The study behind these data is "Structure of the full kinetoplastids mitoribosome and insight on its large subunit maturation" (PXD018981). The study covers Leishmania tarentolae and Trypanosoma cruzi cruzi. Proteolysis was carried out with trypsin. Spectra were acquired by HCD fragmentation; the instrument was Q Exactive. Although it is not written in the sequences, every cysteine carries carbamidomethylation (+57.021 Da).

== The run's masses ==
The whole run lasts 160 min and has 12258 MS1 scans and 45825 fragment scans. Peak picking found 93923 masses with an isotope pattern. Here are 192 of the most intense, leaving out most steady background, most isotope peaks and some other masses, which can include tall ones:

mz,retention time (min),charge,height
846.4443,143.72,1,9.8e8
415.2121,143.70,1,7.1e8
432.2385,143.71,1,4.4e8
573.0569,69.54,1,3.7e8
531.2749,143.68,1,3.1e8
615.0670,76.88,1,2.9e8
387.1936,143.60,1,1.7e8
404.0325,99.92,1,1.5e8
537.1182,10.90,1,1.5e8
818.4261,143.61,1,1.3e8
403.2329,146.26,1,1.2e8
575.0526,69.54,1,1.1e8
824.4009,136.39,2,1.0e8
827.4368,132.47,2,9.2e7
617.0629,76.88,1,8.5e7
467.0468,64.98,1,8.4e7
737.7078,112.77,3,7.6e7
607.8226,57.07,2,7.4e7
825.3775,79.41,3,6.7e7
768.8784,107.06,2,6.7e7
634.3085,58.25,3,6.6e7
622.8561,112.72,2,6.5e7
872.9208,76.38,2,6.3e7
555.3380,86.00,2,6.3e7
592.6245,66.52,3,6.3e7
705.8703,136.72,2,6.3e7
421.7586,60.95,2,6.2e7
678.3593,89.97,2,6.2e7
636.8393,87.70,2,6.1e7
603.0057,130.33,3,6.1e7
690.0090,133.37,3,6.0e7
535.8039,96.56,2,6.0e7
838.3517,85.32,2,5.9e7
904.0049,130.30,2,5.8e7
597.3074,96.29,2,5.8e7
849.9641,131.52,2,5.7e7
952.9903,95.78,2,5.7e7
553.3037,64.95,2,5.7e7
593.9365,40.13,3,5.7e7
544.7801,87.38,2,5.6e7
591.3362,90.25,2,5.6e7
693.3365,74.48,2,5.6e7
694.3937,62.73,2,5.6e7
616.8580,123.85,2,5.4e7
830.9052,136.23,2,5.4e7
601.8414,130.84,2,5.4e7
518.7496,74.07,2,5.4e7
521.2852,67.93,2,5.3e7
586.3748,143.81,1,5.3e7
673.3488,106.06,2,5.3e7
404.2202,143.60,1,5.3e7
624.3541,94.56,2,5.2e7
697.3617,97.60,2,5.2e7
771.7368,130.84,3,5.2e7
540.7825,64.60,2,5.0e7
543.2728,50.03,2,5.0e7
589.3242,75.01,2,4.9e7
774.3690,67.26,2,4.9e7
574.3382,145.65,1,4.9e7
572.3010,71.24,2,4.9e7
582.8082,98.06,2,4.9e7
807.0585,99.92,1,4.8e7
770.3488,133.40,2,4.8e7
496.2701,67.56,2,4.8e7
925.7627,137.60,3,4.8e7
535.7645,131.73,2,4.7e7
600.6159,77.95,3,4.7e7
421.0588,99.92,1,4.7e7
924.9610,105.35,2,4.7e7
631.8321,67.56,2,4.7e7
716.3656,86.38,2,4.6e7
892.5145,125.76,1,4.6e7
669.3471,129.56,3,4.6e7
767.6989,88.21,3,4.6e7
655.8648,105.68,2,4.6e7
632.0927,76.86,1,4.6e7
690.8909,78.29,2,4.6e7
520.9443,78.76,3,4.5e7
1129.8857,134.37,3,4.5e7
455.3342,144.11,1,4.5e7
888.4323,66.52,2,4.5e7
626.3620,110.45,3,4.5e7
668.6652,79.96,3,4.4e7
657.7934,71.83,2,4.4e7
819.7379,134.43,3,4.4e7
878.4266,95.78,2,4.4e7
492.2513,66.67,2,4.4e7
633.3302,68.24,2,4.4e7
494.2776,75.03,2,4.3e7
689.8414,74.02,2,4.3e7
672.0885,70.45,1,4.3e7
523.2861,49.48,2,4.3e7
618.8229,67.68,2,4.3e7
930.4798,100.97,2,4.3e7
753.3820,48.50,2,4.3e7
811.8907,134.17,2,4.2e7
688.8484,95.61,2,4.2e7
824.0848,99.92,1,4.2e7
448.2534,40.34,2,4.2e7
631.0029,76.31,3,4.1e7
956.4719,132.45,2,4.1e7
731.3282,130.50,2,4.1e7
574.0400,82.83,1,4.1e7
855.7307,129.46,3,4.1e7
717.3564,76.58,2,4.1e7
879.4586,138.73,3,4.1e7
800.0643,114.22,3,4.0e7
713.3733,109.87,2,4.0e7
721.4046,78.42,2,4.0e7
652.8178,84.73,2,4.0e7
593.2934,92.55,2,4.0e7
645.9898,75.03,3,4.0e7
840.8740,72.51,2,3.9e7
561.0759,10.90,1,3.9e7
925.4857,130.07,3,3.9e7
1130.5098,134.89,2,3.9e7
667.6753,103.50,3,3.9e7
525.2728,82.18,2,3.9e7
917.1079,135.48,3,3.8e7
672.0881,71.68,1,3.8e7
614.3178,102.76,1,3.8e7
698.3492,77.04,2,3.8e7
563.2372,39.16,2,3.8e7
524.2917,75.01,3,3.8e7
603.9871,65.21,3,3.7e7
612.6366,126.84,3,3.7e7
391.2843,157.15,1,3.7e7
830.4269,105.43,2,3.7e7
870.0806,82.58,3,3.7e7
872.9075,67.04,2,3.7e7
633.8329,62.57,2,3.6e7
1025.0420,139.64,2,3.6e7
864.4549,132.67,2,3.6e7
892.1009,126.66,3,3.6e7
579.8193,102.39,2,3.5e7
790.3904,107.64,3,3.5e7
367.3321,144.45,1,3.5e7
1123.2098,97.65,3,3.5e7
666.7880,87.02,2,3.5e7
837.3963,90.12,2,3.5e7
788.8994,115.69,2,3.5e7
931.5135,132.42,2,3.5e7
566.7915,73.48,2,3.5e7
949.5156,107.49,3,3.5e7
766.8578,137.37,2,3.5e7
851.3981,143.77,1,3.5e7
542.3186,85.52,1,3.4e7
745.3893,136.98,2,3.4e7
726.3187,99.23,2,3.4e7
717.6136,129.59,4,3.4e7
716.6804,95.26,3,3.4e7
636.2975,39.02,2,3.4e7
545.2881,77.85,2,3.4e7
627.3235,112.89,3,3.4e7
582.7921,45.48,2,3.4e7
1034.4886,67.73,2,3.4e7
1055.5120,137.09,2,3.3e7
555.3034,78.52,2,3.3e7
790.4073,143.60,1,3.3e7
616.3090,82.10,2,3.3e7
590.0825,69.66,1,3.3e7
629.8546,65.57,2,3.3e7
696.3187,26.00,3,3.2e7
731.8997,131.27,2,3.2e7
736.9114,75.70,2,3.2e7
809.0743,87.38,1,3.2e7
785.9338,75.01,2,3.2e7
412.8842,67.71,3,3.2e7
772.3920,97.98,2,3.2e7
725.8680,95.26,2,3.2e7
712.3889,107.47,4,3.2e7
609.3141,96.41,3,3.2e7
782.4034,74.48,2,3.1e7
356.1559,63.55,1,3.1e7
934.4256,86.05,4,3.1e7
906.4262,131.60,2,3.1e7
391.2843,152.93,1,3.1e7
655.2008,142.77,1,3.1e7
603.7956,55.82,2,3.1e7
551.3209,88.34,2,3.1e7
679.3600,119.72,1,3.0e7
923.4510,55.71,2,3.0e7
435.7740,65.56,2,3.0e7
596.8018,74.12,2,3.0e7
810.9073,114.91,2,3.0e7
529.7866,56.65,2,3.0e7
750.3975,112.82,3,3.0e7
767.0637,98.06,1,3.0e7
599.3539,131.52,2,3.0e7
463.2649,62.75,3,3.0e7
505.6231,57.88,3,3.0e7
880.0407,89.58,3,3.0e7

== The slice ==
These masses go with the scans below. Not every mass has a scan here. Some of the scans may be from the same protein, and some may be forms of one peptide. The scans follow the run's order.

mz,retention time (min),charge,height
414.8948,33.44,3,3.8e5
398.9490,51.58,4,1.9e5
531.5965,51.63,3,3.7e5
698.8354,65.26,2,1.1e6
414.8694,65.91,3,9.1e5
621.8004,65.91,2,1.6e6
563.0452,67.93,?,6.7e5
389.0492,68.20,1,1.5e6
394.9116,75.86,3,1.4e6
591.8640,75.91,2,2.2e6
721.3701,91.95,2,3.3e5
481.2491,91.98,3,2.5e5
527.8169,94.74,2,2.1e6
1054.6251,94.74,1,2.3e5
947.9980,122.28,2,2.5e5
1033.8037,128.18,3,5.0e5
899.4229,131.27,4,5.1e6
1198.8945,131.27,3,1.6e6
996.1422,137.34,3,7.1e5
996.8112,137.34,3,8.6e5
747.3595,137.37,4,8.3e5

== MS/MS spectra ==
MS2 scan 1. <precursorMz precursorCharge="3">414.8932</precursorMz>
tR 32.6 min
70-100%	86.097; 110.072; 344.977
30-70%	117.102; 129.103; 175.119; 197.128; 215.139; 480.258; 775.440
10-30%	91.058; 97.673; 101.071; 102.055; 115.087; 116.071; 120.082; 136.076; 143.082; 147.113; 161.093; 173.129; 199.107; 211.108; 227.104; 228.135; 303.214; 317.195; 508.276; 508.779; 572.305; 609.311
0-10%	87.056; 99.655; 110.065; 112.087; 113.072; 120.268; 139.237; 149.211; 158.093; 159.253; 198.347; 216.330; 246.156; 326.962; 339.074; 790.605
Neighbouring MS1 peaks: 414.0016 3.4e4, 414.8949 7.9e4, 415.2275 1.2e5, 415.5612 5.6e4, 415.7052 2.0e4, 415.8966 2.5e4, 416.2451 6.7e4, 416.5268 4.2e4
Peak assignments: 175.119 is y1 +R, 246.156 is y2 +A, 317.195 is y3 +A, 480.258 is y4 +Y, 508.276 is y8²⁺, 572.305 is y9²⁺ +Q, 228.135 is b2 +VQ, 158.093 is y1-NH3, 211.108 is b2-NH3, 86.097 is L/I immonium, 101.071 is Q immonium, 102.055 is E immonium, 110.072 is H immonium, 112.087 is R-NH3 immonium, 136.076 is Y immonium, 508.779 is y8²⁺ iso1
Best hit: VQLRHEYAAR (prob. 99%)
Source protein: G domain-containing protein (LtaPh_3009700, A0A640KLT9)

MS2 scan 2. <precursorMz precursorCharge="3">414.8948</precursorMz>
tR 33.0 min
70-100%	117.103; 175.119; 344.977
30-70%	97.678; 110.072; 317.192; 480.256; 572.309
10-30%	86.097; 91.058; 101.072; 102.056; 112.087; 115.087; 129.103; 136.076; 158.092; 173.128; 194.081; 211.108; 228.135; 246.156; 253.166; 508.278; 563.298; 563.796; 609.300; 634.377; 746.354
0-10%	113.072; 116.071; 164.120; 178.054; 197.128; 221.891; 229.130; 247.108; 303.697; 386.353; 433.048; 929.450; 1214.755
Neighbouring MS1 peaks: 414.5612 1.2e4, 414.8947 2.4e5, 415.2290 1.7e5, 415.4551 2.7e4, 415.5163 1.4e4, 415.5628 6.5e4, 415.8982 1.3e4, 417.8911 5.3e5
Same precursor as scan 1 and at about the same time. Recurring here: scan 1's b2, y1, y2, y3, y4, y8²⁺ and y9²⁺.
Peak assignments: 175.119 is y1 +R, 246.156 is y2 +A, 317.192 is y3 +A, 480.256 is y4 +Y, 609.300 is y5 +E, 746.354 is y6 +H, 508.278 is y8²⁺ +LR, 572.309 is y9²⁺ +Q, 228.135 is b2 +VQ, 634.377 is b5 +LRH, 158.092 is y1-NH3, 229.130 is y2-NH3, 563.298 is y9-H2O²⁺, 563.796 is y9-NH3²⁺, 211.108 is b2-NH3, 86.097 is L/I immonium, 101.072 is Q immonium, 102.056 is E immonium, 110.072 is H immonium, 112.087 is R-NH3 immonium, 136.076 is Y immonium
Best hit: VQLRHEYAAR (prob. 99%)
Source protein: G domain-containing protein (LtaPh_3009700, A0A640KLT9)

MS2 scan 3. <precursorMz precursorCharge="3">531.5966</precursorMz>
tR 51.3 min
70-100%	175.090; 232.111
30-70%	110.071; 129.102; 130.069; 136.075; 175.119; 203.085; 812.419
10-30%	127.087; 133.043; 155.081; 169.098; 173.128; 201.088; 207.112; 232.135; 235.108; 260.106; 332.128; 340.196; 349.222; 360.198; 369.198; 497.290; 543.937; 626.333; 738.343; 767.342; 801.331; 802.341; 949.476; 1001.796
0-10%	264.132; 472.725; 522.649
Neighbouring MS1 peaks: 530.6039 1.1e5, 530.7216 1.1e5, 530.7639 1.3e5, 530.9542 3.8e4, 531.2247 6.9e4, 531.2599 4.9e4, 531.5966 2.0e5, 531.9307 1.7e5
Peak assignments: 175.119 is y1 +R, 369.198 is y3 +HG, 497.290 is y4 +K, 626.333 is y5 +E, 812.419 is y6 +W, 949.476 is y7 +H, 203.085 is b2 +MA, 332.128 is b3 +E, 175.090 is a2, 110.071 is H immonium
Best hit: MAELQAHWEKHGR (prob. 99%)
Source protein: G domain-containing protein (LtaPh_3009700, A0A640KLT9)

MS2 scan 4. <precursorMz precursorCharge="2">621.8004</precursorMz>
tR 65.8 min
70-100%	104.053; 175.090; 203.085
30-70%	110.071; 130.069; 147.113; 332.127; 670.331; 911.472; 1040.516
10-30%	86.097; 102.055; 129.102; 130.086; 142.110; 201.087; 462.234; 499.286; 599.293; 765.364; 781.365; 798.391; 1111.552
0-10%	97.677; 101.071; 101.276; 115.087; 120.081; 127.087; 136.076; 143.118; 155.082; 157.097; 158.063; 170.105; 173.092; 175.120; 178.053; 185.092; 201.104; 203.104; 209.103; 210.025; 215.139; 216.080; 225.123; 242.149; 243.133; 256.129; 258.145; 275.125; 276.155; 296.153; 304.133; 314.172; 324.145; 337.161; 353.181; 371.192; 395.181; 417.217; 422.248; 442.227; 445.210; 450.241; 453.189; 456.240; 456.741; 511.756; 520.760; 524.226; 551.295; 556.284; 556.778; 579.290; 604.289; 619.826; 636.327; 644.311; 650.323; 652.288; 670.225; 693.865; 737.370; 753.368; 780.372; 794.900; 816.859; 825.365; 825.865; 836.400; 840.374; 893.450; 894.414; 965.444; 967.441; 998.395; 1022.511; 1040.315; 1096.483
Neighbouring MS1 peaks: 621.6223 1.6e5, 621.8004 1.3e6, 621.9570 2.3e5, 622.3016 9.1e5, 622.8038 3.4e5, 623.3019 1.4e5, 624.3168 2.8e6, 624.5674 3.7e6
Against scan 3, the neutral mass is about 350.18 Da lighter. Recurring here: scan 3's b2 and b3. Moved by the same mass: that scan's y4 to 147.113 (y1 here), y5 to 276.155 (y2 here), y6 to 462.234 (y3 here), y7 to 599.293 (y4 here).
Peak assignments: 147.113 is y1 +K, 276.155 is y2 +E, 462.234 is y3 +W, 599.293 is y4 +H, 670.331 is y5 +A, 798.391 is y6 +Q, 911.472 is y7 +L, 456.240 is y7²⁺, 1040.516 is y8 +E, 520.760 is y8²⁺, 1111.552 is y9 +A, 556.284 is y9²⁺, 203.085 is b2 +MA, 332.127 is b3 +E, 445.210 is b4 +L, 644.311 is b6 +QA, 781.365 is b7 +H, 967.441 is b8 +W, 1096.483 is b9 +E, 129.102 is y1-H2O, 130.086 is y1-NH3, 258.145 is y2-H2O, 780.372 is y6-H2O, 1022.511 is y8-H2O, 511.756 is y8-H2O²⁺, 175.090 is a2, 304.133 is a3, 417.217 is a4, 753.368 is a7, 173.092 is internal-AE-CO, 201.087 is internal-AE, 209.103 is internal-AH, 215.139 is internal-EL-CO, 225.123 is internal-EL-H2O, 242.149 is internal-LQ, 243.133 is internal-EL, 296.153 is internal-HW-CO, 314.172 is internal-AEL, 324.145 is internal-HW, 337.161 is internal-QAH, 353.181 is internal-ELQ-H2O, 371.192 is internal-ELQ, 395.181 is internal-AHW, 442.227 is internal-AELQ, 453.189 is internal-HWE, 524.226 is internal-AHWE, 86.097 is L/I immonium, 101.071 is Q immonium, 102.055 is E immonium, 104.053 is M immonium, 110.071 is H immonium, 456.741 is y7²⁺ iso1
Best hit: MAELQAHWEK (prob. 99%)
Source protein: G domain-containing protein (LtaPh_3009700, A0A640KLT9)

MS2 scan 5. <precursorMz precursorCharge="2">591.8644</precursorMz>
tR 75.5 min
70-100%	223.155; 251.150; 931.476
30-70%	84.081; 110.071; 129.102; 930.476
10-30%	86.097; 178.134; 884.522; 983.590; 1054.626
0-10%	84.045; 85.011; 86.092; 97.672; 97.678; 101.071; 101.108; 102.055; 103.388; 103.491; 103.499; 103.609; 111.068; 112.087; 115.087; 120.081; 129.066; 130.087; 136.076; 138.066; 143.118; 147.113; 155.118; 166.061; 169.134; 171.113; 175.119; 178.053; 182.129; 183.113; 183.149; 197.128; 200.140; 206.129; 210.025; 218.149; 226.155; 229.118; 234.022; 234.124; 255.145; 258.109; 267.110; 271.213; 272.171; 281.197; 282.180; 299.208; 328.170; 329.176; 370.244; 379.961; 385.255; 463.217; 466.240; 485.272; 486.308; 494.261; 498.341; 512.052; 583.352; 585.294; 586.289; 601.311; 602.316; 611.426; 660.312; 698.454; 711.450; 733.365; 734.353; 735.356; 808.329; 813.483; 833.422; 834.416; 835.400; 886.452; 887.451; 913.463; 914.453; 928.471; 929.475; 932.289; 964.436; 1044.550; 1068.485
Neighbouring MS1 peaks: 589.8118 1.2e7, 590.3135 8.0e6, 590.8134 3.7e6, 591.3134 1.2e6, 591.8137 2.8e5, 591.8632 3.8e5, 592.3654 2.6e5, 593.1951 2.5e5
Peak assignments: 175.119 is y1 +R, 272.171 is y2 +P, 385.255 is y3 +L, 498.341 is y4 +L, 611.426 is y5 +I, 698.454 is y6 +S, 813.483 is y7 +D, 884.522 is y8 +A, 983.590 is y9 +V, 1054.626 is y10 +A, 200.140 is b2 +KA, 299.208 is b3 +V, 370.244 is b4 +A, 485.272 is b5 +D, 255.145 is y2-NH3, 182.129 is b2-H2O, 183.113 is b2-NH3, 281.197 is b3-H2O, 282.180 is b3-NH3, 101.108 is a1, 271.213 is a3, 583.352 is prec-NH3²⁺, 84.081 is K-NH3 immonium, 86.097 is L/I immonium, 112.087 is R-NH3 immonium
Best hit: KAVADSILLPR (prob. 99%)
Source protein: G domain-containing protein (LtaPh_3009700, A0A640KLT9)

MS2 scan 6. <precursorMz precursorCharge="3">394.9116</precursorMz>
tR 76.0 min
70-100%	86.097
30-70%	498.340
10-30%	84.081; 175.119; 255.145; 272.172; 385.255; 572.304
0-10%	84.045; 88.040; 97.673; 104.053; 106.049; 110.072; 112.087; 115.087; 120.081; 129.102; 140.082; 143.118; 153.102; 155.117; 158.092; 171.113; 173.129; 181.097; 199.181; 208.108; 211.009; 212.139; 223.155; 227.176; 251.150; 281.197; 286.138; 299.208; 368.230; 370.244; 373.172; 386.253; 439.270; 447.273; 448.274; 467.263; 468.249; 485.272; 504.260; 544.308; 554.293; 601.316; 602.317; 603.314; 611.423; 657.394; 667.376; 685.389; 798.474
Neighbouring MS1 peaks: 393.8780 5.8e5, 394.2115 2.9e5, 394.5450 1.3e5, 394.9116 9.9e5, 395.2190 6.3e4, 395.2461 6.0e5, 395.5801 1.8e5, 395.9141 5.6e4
The same neutral mass as scan 5, at another charge and at about the same time. Recurring here: that scan's b3, b4, b5, y1, y2, y3, y4 and y5.
Peak assignments: 175.119 is y1 +R, 272.172 is y2 +P, 385.255 is y3 +L, 498.340 is y4 +L, 611.423 is y5 +I, 299.208 is b3 +KAV, 370.244 is b4 +A, 485.272 is b5 +D, 572.304 is b6 +S, 685.389 is b7 +I, 798.474 is b8 +L, 158.092 is y1-NH3, 255.145 is y2-NH3, 368.230 is y3-NH3, 281.197 is b3-H2O, 467.263 is b5-H2O, 468.249 is b5-NH3, 554.293 is b6-H2O, 667.376 is b7-H2O, 447.273 is b9-H2O²⁺, 544.308 is a6, 657.394 is a7, 143.118 is internal-AV-CO, 171.113 is internal-AV, 199.181 is internal-IL-CO, 227.176 is internal-IL, 286.138 is internal-VAD, 373.172 is internal-VADS, 84.081 is K-NH3 immonium, 86.097 is L/I immonium, 88.040 is D immonium, 112.087 is R-NH3 immonium
Best hit: KAVADSILLPR (prob. 99%)
Source protein: G domain-containing protein (LtaPh_3009700, A0A640KLT9)

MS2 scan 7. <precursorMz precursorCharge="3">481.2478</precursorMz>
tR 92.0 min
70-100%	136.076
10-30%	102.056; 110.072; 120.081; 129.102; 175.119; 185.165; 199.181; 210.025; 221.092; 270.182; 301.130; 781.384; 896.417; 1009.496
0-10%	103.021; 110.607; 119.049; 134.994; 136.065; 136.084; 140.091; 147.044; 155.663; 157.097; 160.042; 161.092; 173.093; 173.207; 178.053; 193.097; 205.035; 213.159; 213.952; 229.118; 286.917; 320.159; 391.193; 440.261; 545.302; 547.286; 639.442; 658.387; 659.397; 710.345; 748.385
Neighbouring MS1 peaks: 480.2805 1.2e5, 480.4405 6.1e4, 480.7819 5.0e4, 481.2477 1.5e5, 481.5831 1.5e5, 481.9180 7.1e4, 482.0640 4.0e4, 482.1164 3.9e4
Peak assignments: 175.119 is y1 +R, 547.286 is y4 +EKD, 710.345 is y5 +Y, 781.384 is y6 +A, 391.193 is y6²⁺, 896.417 is y7 +D, 1009.496 is y8 +L, 221.092 is b2 +YG, 320.159 is b3 +V, 193.097 is a2, 129.102 is internal-GV-CO, 157.097 is internal-GV, 185.165 is internal-VL-CO, 213.159 is internal-VL, 229.118 is internal-LD, 270.182 is internal-GVL, 102.056 is E immonium, 136.076 is Y immonium
Best hit: YGVLLDAYEKDR (prob. 99%)
Source protein: G domain-containing protein (LtaPh_3009700, A0A640KLT9)

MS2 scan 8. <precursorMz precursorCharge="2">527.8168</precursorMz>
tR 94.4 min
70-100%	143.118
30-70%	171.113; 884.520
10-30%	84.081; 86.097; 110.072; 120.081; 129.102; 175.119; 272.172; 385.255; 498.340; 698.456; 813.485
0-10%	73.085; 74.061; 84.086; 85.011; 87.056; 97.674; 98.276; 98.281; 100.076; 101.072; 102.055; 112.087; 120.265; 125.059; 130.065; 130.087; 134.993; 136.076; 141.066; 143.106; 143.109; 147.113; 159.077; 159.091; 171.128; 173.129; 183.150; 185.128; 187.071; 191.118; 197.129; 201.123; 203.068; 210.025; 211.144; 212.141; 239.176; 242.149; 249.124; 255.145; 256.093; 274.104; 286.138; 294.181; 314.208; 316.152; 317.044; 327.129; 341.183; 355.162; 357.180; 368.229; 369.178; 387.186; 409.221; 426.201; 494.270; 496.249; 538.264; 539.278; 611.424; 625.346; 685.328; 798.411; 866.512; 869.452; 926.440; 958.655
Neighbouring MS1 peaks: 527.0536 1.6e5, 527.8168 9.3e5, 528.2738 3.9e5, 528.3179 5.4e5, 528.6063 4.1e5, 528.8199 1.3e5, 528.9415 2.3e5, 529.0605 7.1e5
Relative to scan 6, the neutral mass is about 128.09 Da lighter. The peaks in common include scan 6's y1, y2, y3, y4 and y5. Moved by the same mass: scan 6's b3 to 171.113 (b2 here), b4 to 242.149 (b3 here), b5 to 357.180 (b4 here).
Peak assignments: 175.119 is y1 +R, 272.172 is y2 +P, 385.255 is y3 +L, 498.340 is y4 +L, 611.424 is y5 +I, 698.456 is y6 +S, 813.485 is y7 +D, 884.520 is y8 +A, 171.113 is b2 +AV, 242.149 is b3 +A, 357.180 is b4 +D, 255.145 is y2-NH3, 368.229 is y3-NH3, 866.512 is y8-H2O, 426.201 is b5-H2O, 539.278 is b6-H2O, 143.118 is a2, 159.077 is internal-AD-CO, 173.129 is internal-SI-CO, 183.150 is internal-LP-CO, 187.071 is internal-AD, 201.123 is internal-SI, 203.068 is internal-DS, 211.144 is internal-LP, 256.093 is internal-ADS-H2O, 274.104 is internal-ADS, 286.138 is internal-VAD, 314.208 is internal-SIL, 316.152 is internal-DSI, 387.186 is internal-ADSI, 86.097 is L/I immonium, 112.087 is R-NH3 immonium
Best hit: AVADSILLPR (prob. 99%)
Source protein: G domain-containing protein (LtaPh_3009700, A0A640KLT9)
Likely also present: AFKTEHALFEFSR (3+), giving 409.221 is y3, 538.264 is y4, 685.328 is y5, 798.411 is y6, 869.452 is y7

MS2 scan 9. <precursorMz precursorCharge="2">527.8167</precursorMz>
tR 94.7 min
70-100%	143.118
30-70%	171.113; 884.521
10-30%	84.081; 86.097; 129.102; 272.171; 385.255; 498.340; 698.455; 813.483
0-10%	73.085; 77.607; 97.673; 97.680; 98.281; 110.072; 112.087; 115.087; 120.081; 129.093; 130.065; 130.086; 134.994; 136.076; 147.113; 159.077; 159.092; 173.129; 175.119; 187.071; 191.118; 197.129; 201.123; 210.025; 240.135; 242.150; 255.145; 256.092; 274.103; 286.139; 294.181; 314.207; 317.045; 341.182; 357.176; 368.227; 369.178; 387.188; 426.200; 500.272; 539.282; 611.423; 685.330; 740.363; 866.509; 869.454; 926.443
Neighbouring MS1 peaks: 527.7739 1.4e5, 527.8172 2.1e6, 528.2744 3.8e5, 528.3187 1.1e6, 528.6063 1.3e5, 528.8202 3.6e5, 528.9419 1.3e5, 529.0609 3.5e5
Same precursor as scan 8 and at about the same time. The peaks in common include scan 8's y1, y2, y3, y4, y5, y6, y7 and y8.
Peak assignments: 175.119 is y1 +R, 272.171 is y2 +P, 385.255 is y3 +L, 498.340 is y4 +L, 611.423 is y5 +I, 698.455 is y6 +S, 813.483 is y7 +D, 884.521 is y8 +A, 171.113 is b2 +AV, 242.150 is b3 +A, 357.176 is b4 +D, 255.145 is y2-NH3, 368.227 is y3-NH3, 866.509 is y8-H2O, 426.200 is b5-H2O, 539.282 is b6-H2O, 143.118 is a2, 159.077 is internal-AD-CO, 173.129 is internal-SI-CO, 187.071 is internal-AD, 201.123 is internal-SI, 256.092 is internal-ADS-H2O, 274.103 is internal-ADS, 286.139 is internal-VAD, 314.207 is internal-SIL, 387.188 is internal-ADSI, 86.097 is L/I immonium, 112.087 is R-NH3 immonium
Best hit: AVADSILLPR (prob. 99%)
Source protein: G domain-containing protein (LtaPh_3009700, A0A640KLT9)

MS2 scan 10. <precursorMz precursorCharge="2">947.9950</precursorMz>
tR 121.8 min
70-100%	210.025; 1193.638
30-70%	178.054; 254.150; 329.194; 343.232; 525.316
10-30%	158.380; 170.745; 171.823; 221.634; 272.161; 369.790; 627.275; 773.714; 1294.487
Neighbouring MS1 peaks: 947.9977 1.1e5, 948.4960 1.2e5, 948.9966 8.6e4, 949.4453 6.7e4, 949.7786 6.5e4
Peak assignments: 329.194 is y3 +PGR, 525.316 is y5 +PV, 1193.638 is y11, 272.161 is b3 +ASI, 254.150 is b3-H2O
Best hit: ASIVMEAPSSFHIPVPGR (prob. 60%)
Source protein: G domain-containing protein (LtaPh_3009700, A0A640KLT9), if the peptide is right

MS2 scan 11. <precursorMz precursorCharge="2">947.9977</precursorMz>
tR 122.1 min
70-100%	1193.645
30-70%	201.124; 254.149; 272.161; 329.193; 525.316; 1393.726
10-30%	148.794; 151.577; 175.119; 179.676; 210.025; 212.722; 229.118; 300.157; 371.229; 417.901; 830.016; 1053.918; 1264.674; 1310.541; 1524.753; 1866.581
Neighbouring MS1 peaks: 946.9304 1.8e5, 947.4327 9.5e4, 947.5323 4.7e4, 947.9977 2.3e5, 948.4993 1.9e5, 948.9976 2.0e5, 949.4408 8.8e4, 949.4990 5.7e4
Peak assignments: 175.119 is y1 +R, 329.193 is y3 +PG, 525.316 is y5 +PV, 1193.645 is y11, 1264.674 is y12 +A, 1393.726 is y13 +E, 1524.753 is y14 +M, 272.161 is b3 +ASI, 371.229 is b4 +V, 254.149 is b3-H2O, 201.124 is internal-SI
Best hit: ASIVMEAPSSFHIPVPGR (prob. 90%)
Source protein: G domain-containing protein (LtaPh_3009700, A0A640KLT9)

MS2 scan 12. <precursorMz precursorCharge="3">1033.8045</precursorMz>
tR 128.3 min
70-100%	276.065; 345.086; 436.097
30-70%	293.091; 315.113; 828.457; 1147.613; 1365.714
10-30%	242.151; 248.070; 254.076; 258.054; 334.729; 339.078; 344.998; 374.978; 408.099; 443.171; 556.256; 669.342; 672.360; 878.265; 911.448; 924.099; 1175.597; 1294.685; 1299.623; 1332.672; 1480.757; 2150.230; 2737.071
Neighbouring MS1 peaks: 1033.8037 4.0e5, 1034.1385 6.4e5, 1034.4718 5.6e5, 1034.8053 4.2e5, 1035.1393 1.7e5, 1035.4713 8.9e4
Peak assignments: 672.360 is y6, 828.457 is y7 +R, 1147.613 is y10 +GYV, 1294.685 is y11 +F, 1365.714 is y12 +A, 1480.757 is y13 +D, 1175.597 is y22²⁺, 1332.672 is y25²⁺ +PGC, 276.065 is b2 +DC, 436.097 is b3 +C, 878.265 is b8, 258.054 is b2-H2O, 248.070 is a2, 408.099 is a3, 242.151 is internal-LQ, 315.113 is internal-CPG, 443.171 is internal-PGCGA, 556.256 is internal-PGCGAL
Best hit: DCCPGCGALLQNSSVDAFGYVRPGEIEK (prob. 90%)
Source protein: G domain-containing protein (LtaPh_3009700, A0A640KLT9)

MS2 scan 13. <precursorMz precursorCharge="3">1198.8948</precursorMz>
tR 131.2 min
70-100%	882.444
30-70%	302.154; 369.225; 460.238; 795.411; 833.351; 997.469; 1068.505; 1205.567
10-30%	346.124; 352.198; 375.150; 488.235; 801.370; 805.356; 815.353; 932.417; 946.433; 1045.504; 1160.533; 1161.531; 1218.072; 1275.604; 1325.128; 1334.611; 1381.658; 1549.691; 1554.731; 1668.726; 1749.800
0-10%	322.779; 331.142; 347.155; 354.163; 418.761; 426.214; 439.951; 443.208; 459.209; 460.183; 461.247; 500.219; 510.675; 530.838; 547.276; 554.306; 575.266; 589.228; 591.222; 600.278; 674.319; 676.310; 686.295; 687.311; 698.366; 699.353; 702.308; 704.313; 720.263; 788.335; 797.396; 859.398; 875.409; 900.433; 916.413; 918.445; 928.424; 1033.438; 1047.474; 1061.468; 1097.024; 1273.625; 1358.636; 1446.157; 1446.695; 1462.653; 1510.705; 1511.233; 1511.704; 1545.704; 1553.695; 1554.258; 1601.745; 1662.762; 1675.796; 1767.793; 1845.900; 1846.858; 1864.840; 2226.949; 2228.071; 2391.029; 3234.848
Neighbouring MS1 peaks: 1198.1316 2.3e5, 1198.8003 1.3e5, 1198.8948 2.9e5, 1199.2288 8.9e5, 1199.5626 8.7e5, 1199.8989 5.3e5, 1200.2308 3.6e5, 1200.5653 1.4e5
Peak assignments: 369.225 is y3 +PPR, 554.306 is y6 +GGA, 698.366 is y8 +GS, 795.411 is y9 +P, 882.444 is y10 +S, 997.469 is y11 +D, 1068.505 is y12 +A, 1205.567 is y13 +H, 1334.611 is y14 +E, 1462.653 is y15 +Q, 1549.691 is y16 +S, 1662.762 is y17 +L, 1749.800 is y18 +S, 875.409 is y18²⁺, 1864.840 is y19 +D, 1097.024 is y22²⁺ +AEK, 1161.531 is y23²⁺ +E, 1218.072 is y24²⁺ +L, 1275.604 is y25²⁺ +D, 1325.128 is y26²⁺ +V, 1381.658 is y27²⁺ +L, 1510.705 is y29²⁺ +EE, 1675.796 is y32²⁺ +GWS, 302.154 is b3 +IMG, 488.235 is b4 +W, 575.266 is b5 +S, 704.313 is b6 +E, 833.351 is b7 +E, 946.433 is b8 +L, 1045.504 is b9 +V, 1160.533 is b10 +D, 1273.625 is b11 +L, 352.198 is y3-NH3, 1846.858 is y19-H2O, 1545.704 is y30-NH3²⁺, 686.295 is b6-H2O, 928.424 is b8-H2O, 460.238 is a4, 676.310 is a6, 805.356 is a7, 918.445 is a8, 331.142 is internal-GWS, 346.124 is internal-SEE, 375.150 is internal-MGW, 459.209 is internal-SEEL, 460.183 is internal-GWSE
Best hit: IMGWSEELVDLEAEKDSLSQEHADSPGSGGAPPR (prob. 99%)
Source protein: G domain-containing protein (LtaPh_3009700, A0A640KLT9)

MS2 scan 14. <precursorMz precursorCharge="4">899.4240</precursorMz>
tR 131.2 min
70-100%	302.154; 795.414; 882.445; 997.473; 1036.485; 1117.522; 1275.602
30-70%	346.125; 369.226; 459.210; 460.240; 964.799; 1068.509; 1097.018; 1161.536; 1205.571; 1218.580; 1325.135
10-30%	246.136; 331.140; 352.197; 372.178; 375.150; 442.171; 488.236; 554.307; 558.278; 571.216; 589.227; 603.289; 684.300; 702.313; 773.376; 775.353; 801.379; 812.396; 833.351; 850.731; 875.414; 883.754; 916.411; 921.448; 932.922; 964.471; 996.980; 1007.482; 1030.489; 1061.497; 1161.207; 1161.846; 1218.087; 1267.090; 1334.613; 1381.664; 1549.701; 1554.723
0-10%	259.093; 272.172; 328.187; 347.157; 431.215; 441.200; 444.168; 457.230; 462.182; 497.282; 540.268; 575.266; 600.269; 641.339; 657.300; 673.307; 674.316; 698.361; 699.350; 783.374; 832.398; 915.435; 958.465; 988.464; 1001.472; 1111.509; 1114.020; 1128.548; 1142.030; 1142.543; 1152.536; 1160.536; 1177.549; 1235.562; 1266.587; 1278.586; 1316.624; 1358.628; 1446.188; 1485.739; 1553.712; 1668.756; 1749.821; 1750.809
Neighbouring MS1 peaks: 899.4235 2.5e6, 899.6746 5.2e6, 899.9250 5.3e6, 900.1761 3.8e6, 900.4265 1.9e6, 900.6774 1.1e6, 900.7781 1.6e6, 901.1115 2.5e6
The same neutral mass as scan 13, at another charge and at about the same time. Shared peaks include scan 13's y18, y18²⁺, y22²⁺, y23²⁺, y24²⁺, y25²⁺, y26²⁺ and y27²⁺.
Peak assignments: 272.172 is y2 +PR, 369.226 is y3 +P, 497.282 is y5 +GA, 554.307 is y6 +G, 641.339 is y7 +S, 698.361 is y8 +G, 795.414 is y9 +P, 882.445 is y10 +S, 997.473 is y11 +D, 1068.509 is y12 +A, 1205.571 is y13 +H, 603.289 is y13²⁺, 1334.613 is y14 +E, 1549.701 is y16 +SQ, 775.353 is y16²⁺, 1749.821 is y18 +SL, 875.414 is y18²⁺, 932.922 is y19²⁺ +D, 996.980 is y20²⁺ +K, 1061.497 is y21²⁺ +E, 1097.018 is y22²⁺ +A, 1161.536 is y23²⁺ +E, 1218.087 is y24²⁺ +L, 812.396 is y24³⁺, 1275.602 is y25²⁺ +D, 850.731 is y25³⁺, 1325.135 is y26²⁺ +V, 883.754 is y26³⁺, 1381.664 is y27²⁺ +L, 921.448 is y27³⁺, 1446.188 is y28²⁺ +E, 964.471 is y28³⁺, 1007.482 is y29³⁺ +E, 1036.485 is y30³⁺ +S, 1117.522 is y32³⁺ +GW, 1161.207 is y33³⁺ +M, 302.154 is b3 +IMG, 488.236 is b4 +W, 575.266 is b5 +S, 833.351 is b7 +EE, 1160.536 is b10 +LVD, 352.197 is y3-NH3, 988.464 is y20-NH3²⁺, 1152.536 is y23-H2O²⁺, 1266.587 is y25-H2O²⁺, 1267.090 is y25-NH3²⁺, 1316.624 is y26-NH3²⁺, 460.240 is a4, 259.093 is internal-EE, 328.187 is internal-LVD, 331.140 is internal-GWS, 346.125 is internal-SEE, 372.178 is internal-EEL, 375.150 is internal-MGW, 457.230 is internal-ELVD, 459.210 is internal-SEEL, 462.182 is internal-MGWS, 964.799 is y28³⁺ iso1, 1218.580 is y24²⁺ iso1
Best hit: IMGWSEELVDLEAEKDSLSQEHADSPGSGGAPPR (prob. 99%)
Source protein: G domain-containing protein (LtaPh_3009700, A0A640KLT9)

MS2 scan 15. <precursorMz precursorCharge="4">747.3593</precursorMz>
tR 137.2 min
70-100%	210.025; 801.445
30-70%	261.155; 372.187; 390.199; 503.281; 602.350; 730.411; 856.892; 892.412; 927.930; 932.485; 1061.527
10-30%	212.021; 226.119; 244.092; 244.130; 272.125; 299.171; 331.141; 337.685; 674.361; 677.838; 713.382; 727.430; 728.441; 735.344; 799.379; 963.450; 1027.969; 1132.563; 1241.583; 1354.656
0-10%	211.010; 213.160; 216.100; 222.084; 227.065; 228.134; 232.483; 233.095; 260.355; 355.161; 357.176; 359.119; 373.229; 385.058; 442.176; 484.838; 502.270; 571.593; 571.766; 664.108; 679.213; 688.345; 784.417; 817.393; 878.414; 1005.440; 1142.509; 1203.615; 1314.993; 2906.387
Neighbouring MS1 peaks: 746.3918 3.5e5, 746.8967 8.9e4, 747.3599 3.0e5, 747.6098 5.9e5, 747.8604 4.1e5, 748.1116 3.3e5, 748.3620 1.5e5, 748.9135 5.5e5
Peak assignments: 261.155 is y2 +NK, 390.199 is y3 +E, 503.281 is y4 +L, 602.350 is y5 +V, 730.411 is y6 +Q, 801.445 is y7 +A, 932.485 is y8 +M, 1061.527 is y9 +E, 1132.563 is y10 +A, 1203.615 is y11 +A, 373.229 is b3 +KML, 502.270 is b4 +E, 688.345 is b5 +W, 817.393 is b6 +E, 1005.440 is b8 +GM, 1142.509 is b9 +H, 571.766 is b9²⁺, 1241.583 is b10 +V, 1354.656 is b11 +L, 677.838 is b11²⁺, 735.344 is b12²⁺ +D, 799.379 is b13²⁺ +Q, 856.892 is b14²⁺ +D, 571.593 is b14³⁺, 892.412 is b15²⁺ +A, 927.930 is b16²⁺ +A, 963.450 is b17²⁺ +A, 1027.969 is b18²⁺ +E, 244.130 is y2-NH3, 372.187 is y3-H2O, 713.382 is y6-NH3, 784.417 is y7-NH3, 213.160 is internal-VL, 228.134 is internal-QV, 244.092 is internal-DQ, 272.125 is internal-AAE, 299.171 is internal-AQV, 331.141 is internal-MAQ, 357.176 is internal-LDQ, 359.119 is internal-DQD
Best hit: KMLEWEGMHVLDQDAAAEMAQVLENK (prob. 99%)
Source protein: G domain-containing protein (LtaPh_3009700, A0A640KLT9)

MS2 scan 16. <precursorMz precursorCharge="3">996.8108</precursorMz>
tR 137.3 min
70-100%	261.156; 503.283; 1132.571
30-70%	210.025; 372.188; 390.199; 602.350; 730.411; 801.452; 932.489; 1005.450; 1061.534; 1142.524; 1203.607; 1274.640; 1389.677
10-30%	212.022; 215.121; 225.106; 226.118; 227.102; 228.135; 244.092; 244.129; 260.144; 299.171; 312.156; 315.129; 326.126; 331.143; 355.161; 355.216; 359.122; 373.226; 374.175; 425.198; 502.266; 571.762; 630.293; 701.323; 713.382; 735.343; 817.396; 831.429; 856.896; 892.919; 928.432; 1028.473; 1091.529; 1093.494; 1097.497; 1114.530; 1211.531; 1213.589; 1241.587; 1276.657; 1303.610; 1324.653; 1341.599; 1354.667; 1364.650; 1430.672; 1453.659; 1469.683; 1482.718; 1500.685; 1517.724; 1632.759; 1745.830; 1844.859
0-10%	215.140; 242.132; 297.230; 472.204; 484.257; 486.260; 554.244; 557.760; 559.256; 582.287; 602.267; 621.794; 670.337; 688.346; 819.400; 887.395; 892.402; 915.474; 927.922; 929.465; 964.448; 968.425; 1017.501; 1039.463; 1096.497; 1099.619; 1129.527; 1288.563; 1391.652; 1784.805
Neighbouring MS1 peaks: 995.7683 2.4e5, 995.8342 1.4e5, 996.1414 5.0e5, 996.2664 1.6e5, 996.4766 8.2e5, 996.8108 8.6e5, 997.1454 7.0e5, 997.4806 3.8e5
Peak assignments: 261.156 is y2 +NK, 390.199 is y3 +E, 503.283 is y4 +L, 602.350 is y5 +V, 730.411 is y6 +Q, 801.452 is y7 +A, 932.489 is y8 +M, 1061.534 is y9 +E, 1132.571 is y10 +A, 1203.607 is y11 +A, 1274.640 is y12 +A, 1389.677 is y13 +D, 1517.724 is y14 +Q, 1632.759 is y15 +D, 1745.830 is y16 +L, 260.144 is b2 +KM, 373.226 is b3 +L, 502.266 is b4 +E, 688.346 is b5 +W, 817.396 is b6 +E, 1005.450 is b8 +GM, 1142.524 is b9 +H, 571.762 is b9²⁺, 1241.587 is b10 +V, 1354.667 is b11 +L, 1469.683 is b12 +D, 735.343 is b12²⁺, 856.896 is b14²⁺ +QD, 892.402 is b15²⁺ +A, 927.922 is b16²⁺ +A, 1093.494 is b19²⁺ +AEM, 244.129 is y2-NH3, 372.188 is y3-H2O, 486.260 is y4-NH3, 713.382 is y6-NH3, 915.474 is y8-NH3, 1500.685 is y14-NH3, 242.132 is b2-H2O, 355.216 is b3-H2O, 484.257 is b4-H2O, 670.337 is b5-H2O, 1213.589 is a10, 228.135 is internal-QV, 244.092 is internal-DQ, 299.171 is internal-AQV, 315.129 is internal-QDA, 326.126 is internal-GMH, 331.143 is internal-MAQ, 359.122 is internal-DQD, 374.175 is internal-MLE, 425.198 is internal-GMHV, 472.204 is internal-LDQD
Best hit: KMLEWEGMHVLDQDAAAEMAQVLENK as its M+2 isotope (prob. 99%)
Source protein: G domain-containing protein (LtaPh_3009700, A0A640KLT9)

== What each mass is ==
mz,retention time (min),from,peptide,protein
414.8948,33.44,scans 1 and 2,VQLRHEYAAR,G domain-containing protein (A0A640KLT9)
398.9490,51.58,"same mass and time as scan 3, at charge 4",MAELQAHWEKHGR,G domain-containing protein (A0A640KLT9)
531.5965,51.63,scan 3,MAELQAHWEKHGR,G domain-containing protein (A0A640KLT9)
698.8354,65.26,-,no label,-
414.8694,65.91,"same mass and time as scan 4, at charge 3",MAELQAHWEK,G domain-containing protein (A0A640KLT9)
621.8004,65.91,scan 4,MAELQAHWEK,G domain-containing protein (A0A640KLT9)
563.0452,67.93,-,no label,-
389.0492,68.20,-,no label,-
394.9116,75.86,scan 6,KAVADSILLPR,G domain-containing protein (A0A640KLT9)
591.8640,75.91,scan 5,KAVADSILLPR,G domain-containing protein (A0A640KLT9)
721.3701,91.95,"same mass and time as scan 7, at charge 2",YGVLLDAYEKDR,G domain-containing protein (A0A640KLT9)
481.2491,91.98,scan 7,YGVLLDAYEKDR,G domain-containing protein (A0A640KLT9)
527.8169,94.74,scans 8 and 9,AVADSILLPR,G domain-containing protein (A0A640KLT9)
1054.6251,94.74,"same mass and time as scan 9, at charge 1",AVADSILLPR,G domain-containing protein (A0A640KLT9)
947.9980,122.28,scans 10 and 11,ASIVMEAPSSFHIPVPGR,G domain-containing protein (A0A640KLT9)
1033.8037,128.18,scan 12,DCCPGCGALLQNSSVDAFGYVRPGEIEK,G domain-containing protein (A0A640KLT9)
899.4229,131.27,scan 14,IMGWSEELVDLEAEKDSLSQEHADSPGSGGAPPR,G domain-containing protein (A0A640KLT9)
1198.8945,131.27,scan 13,IMGWSEELVDLEAEKDSLSQEHADSPGSGGAPPR,G domain-containing protein (A0A640KLT9)
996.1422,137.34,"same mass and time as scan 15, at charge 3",KMLEWEGMHVLDQDAAAEMAQVLENK,G domain-containing protein (A0A640KLT9)
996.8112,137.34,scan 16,KMLEWEGMHVLDQDAAAEMAQVLENK as its M+2 isotope,G domain-containing protein (A0A640KLT9)
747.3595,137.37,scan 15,KMLEWEGMHVLDQDAAAEMAQVLENK,G domain-containing protein (A0A640KLT9)

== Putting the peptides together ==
- Scans 1, 2, 3, 4, 5, 6, 7, 8, 9, 11, 12, 13, 14, 15 and 16: 10 peptides of G domain-containing protein (LtaPh_3009700, A0A640KLT9). These scans cover residues 219-229, 238-271, 286-297, 314-385 and 394-416 of its 997 residues. Scan 10 may belong here too.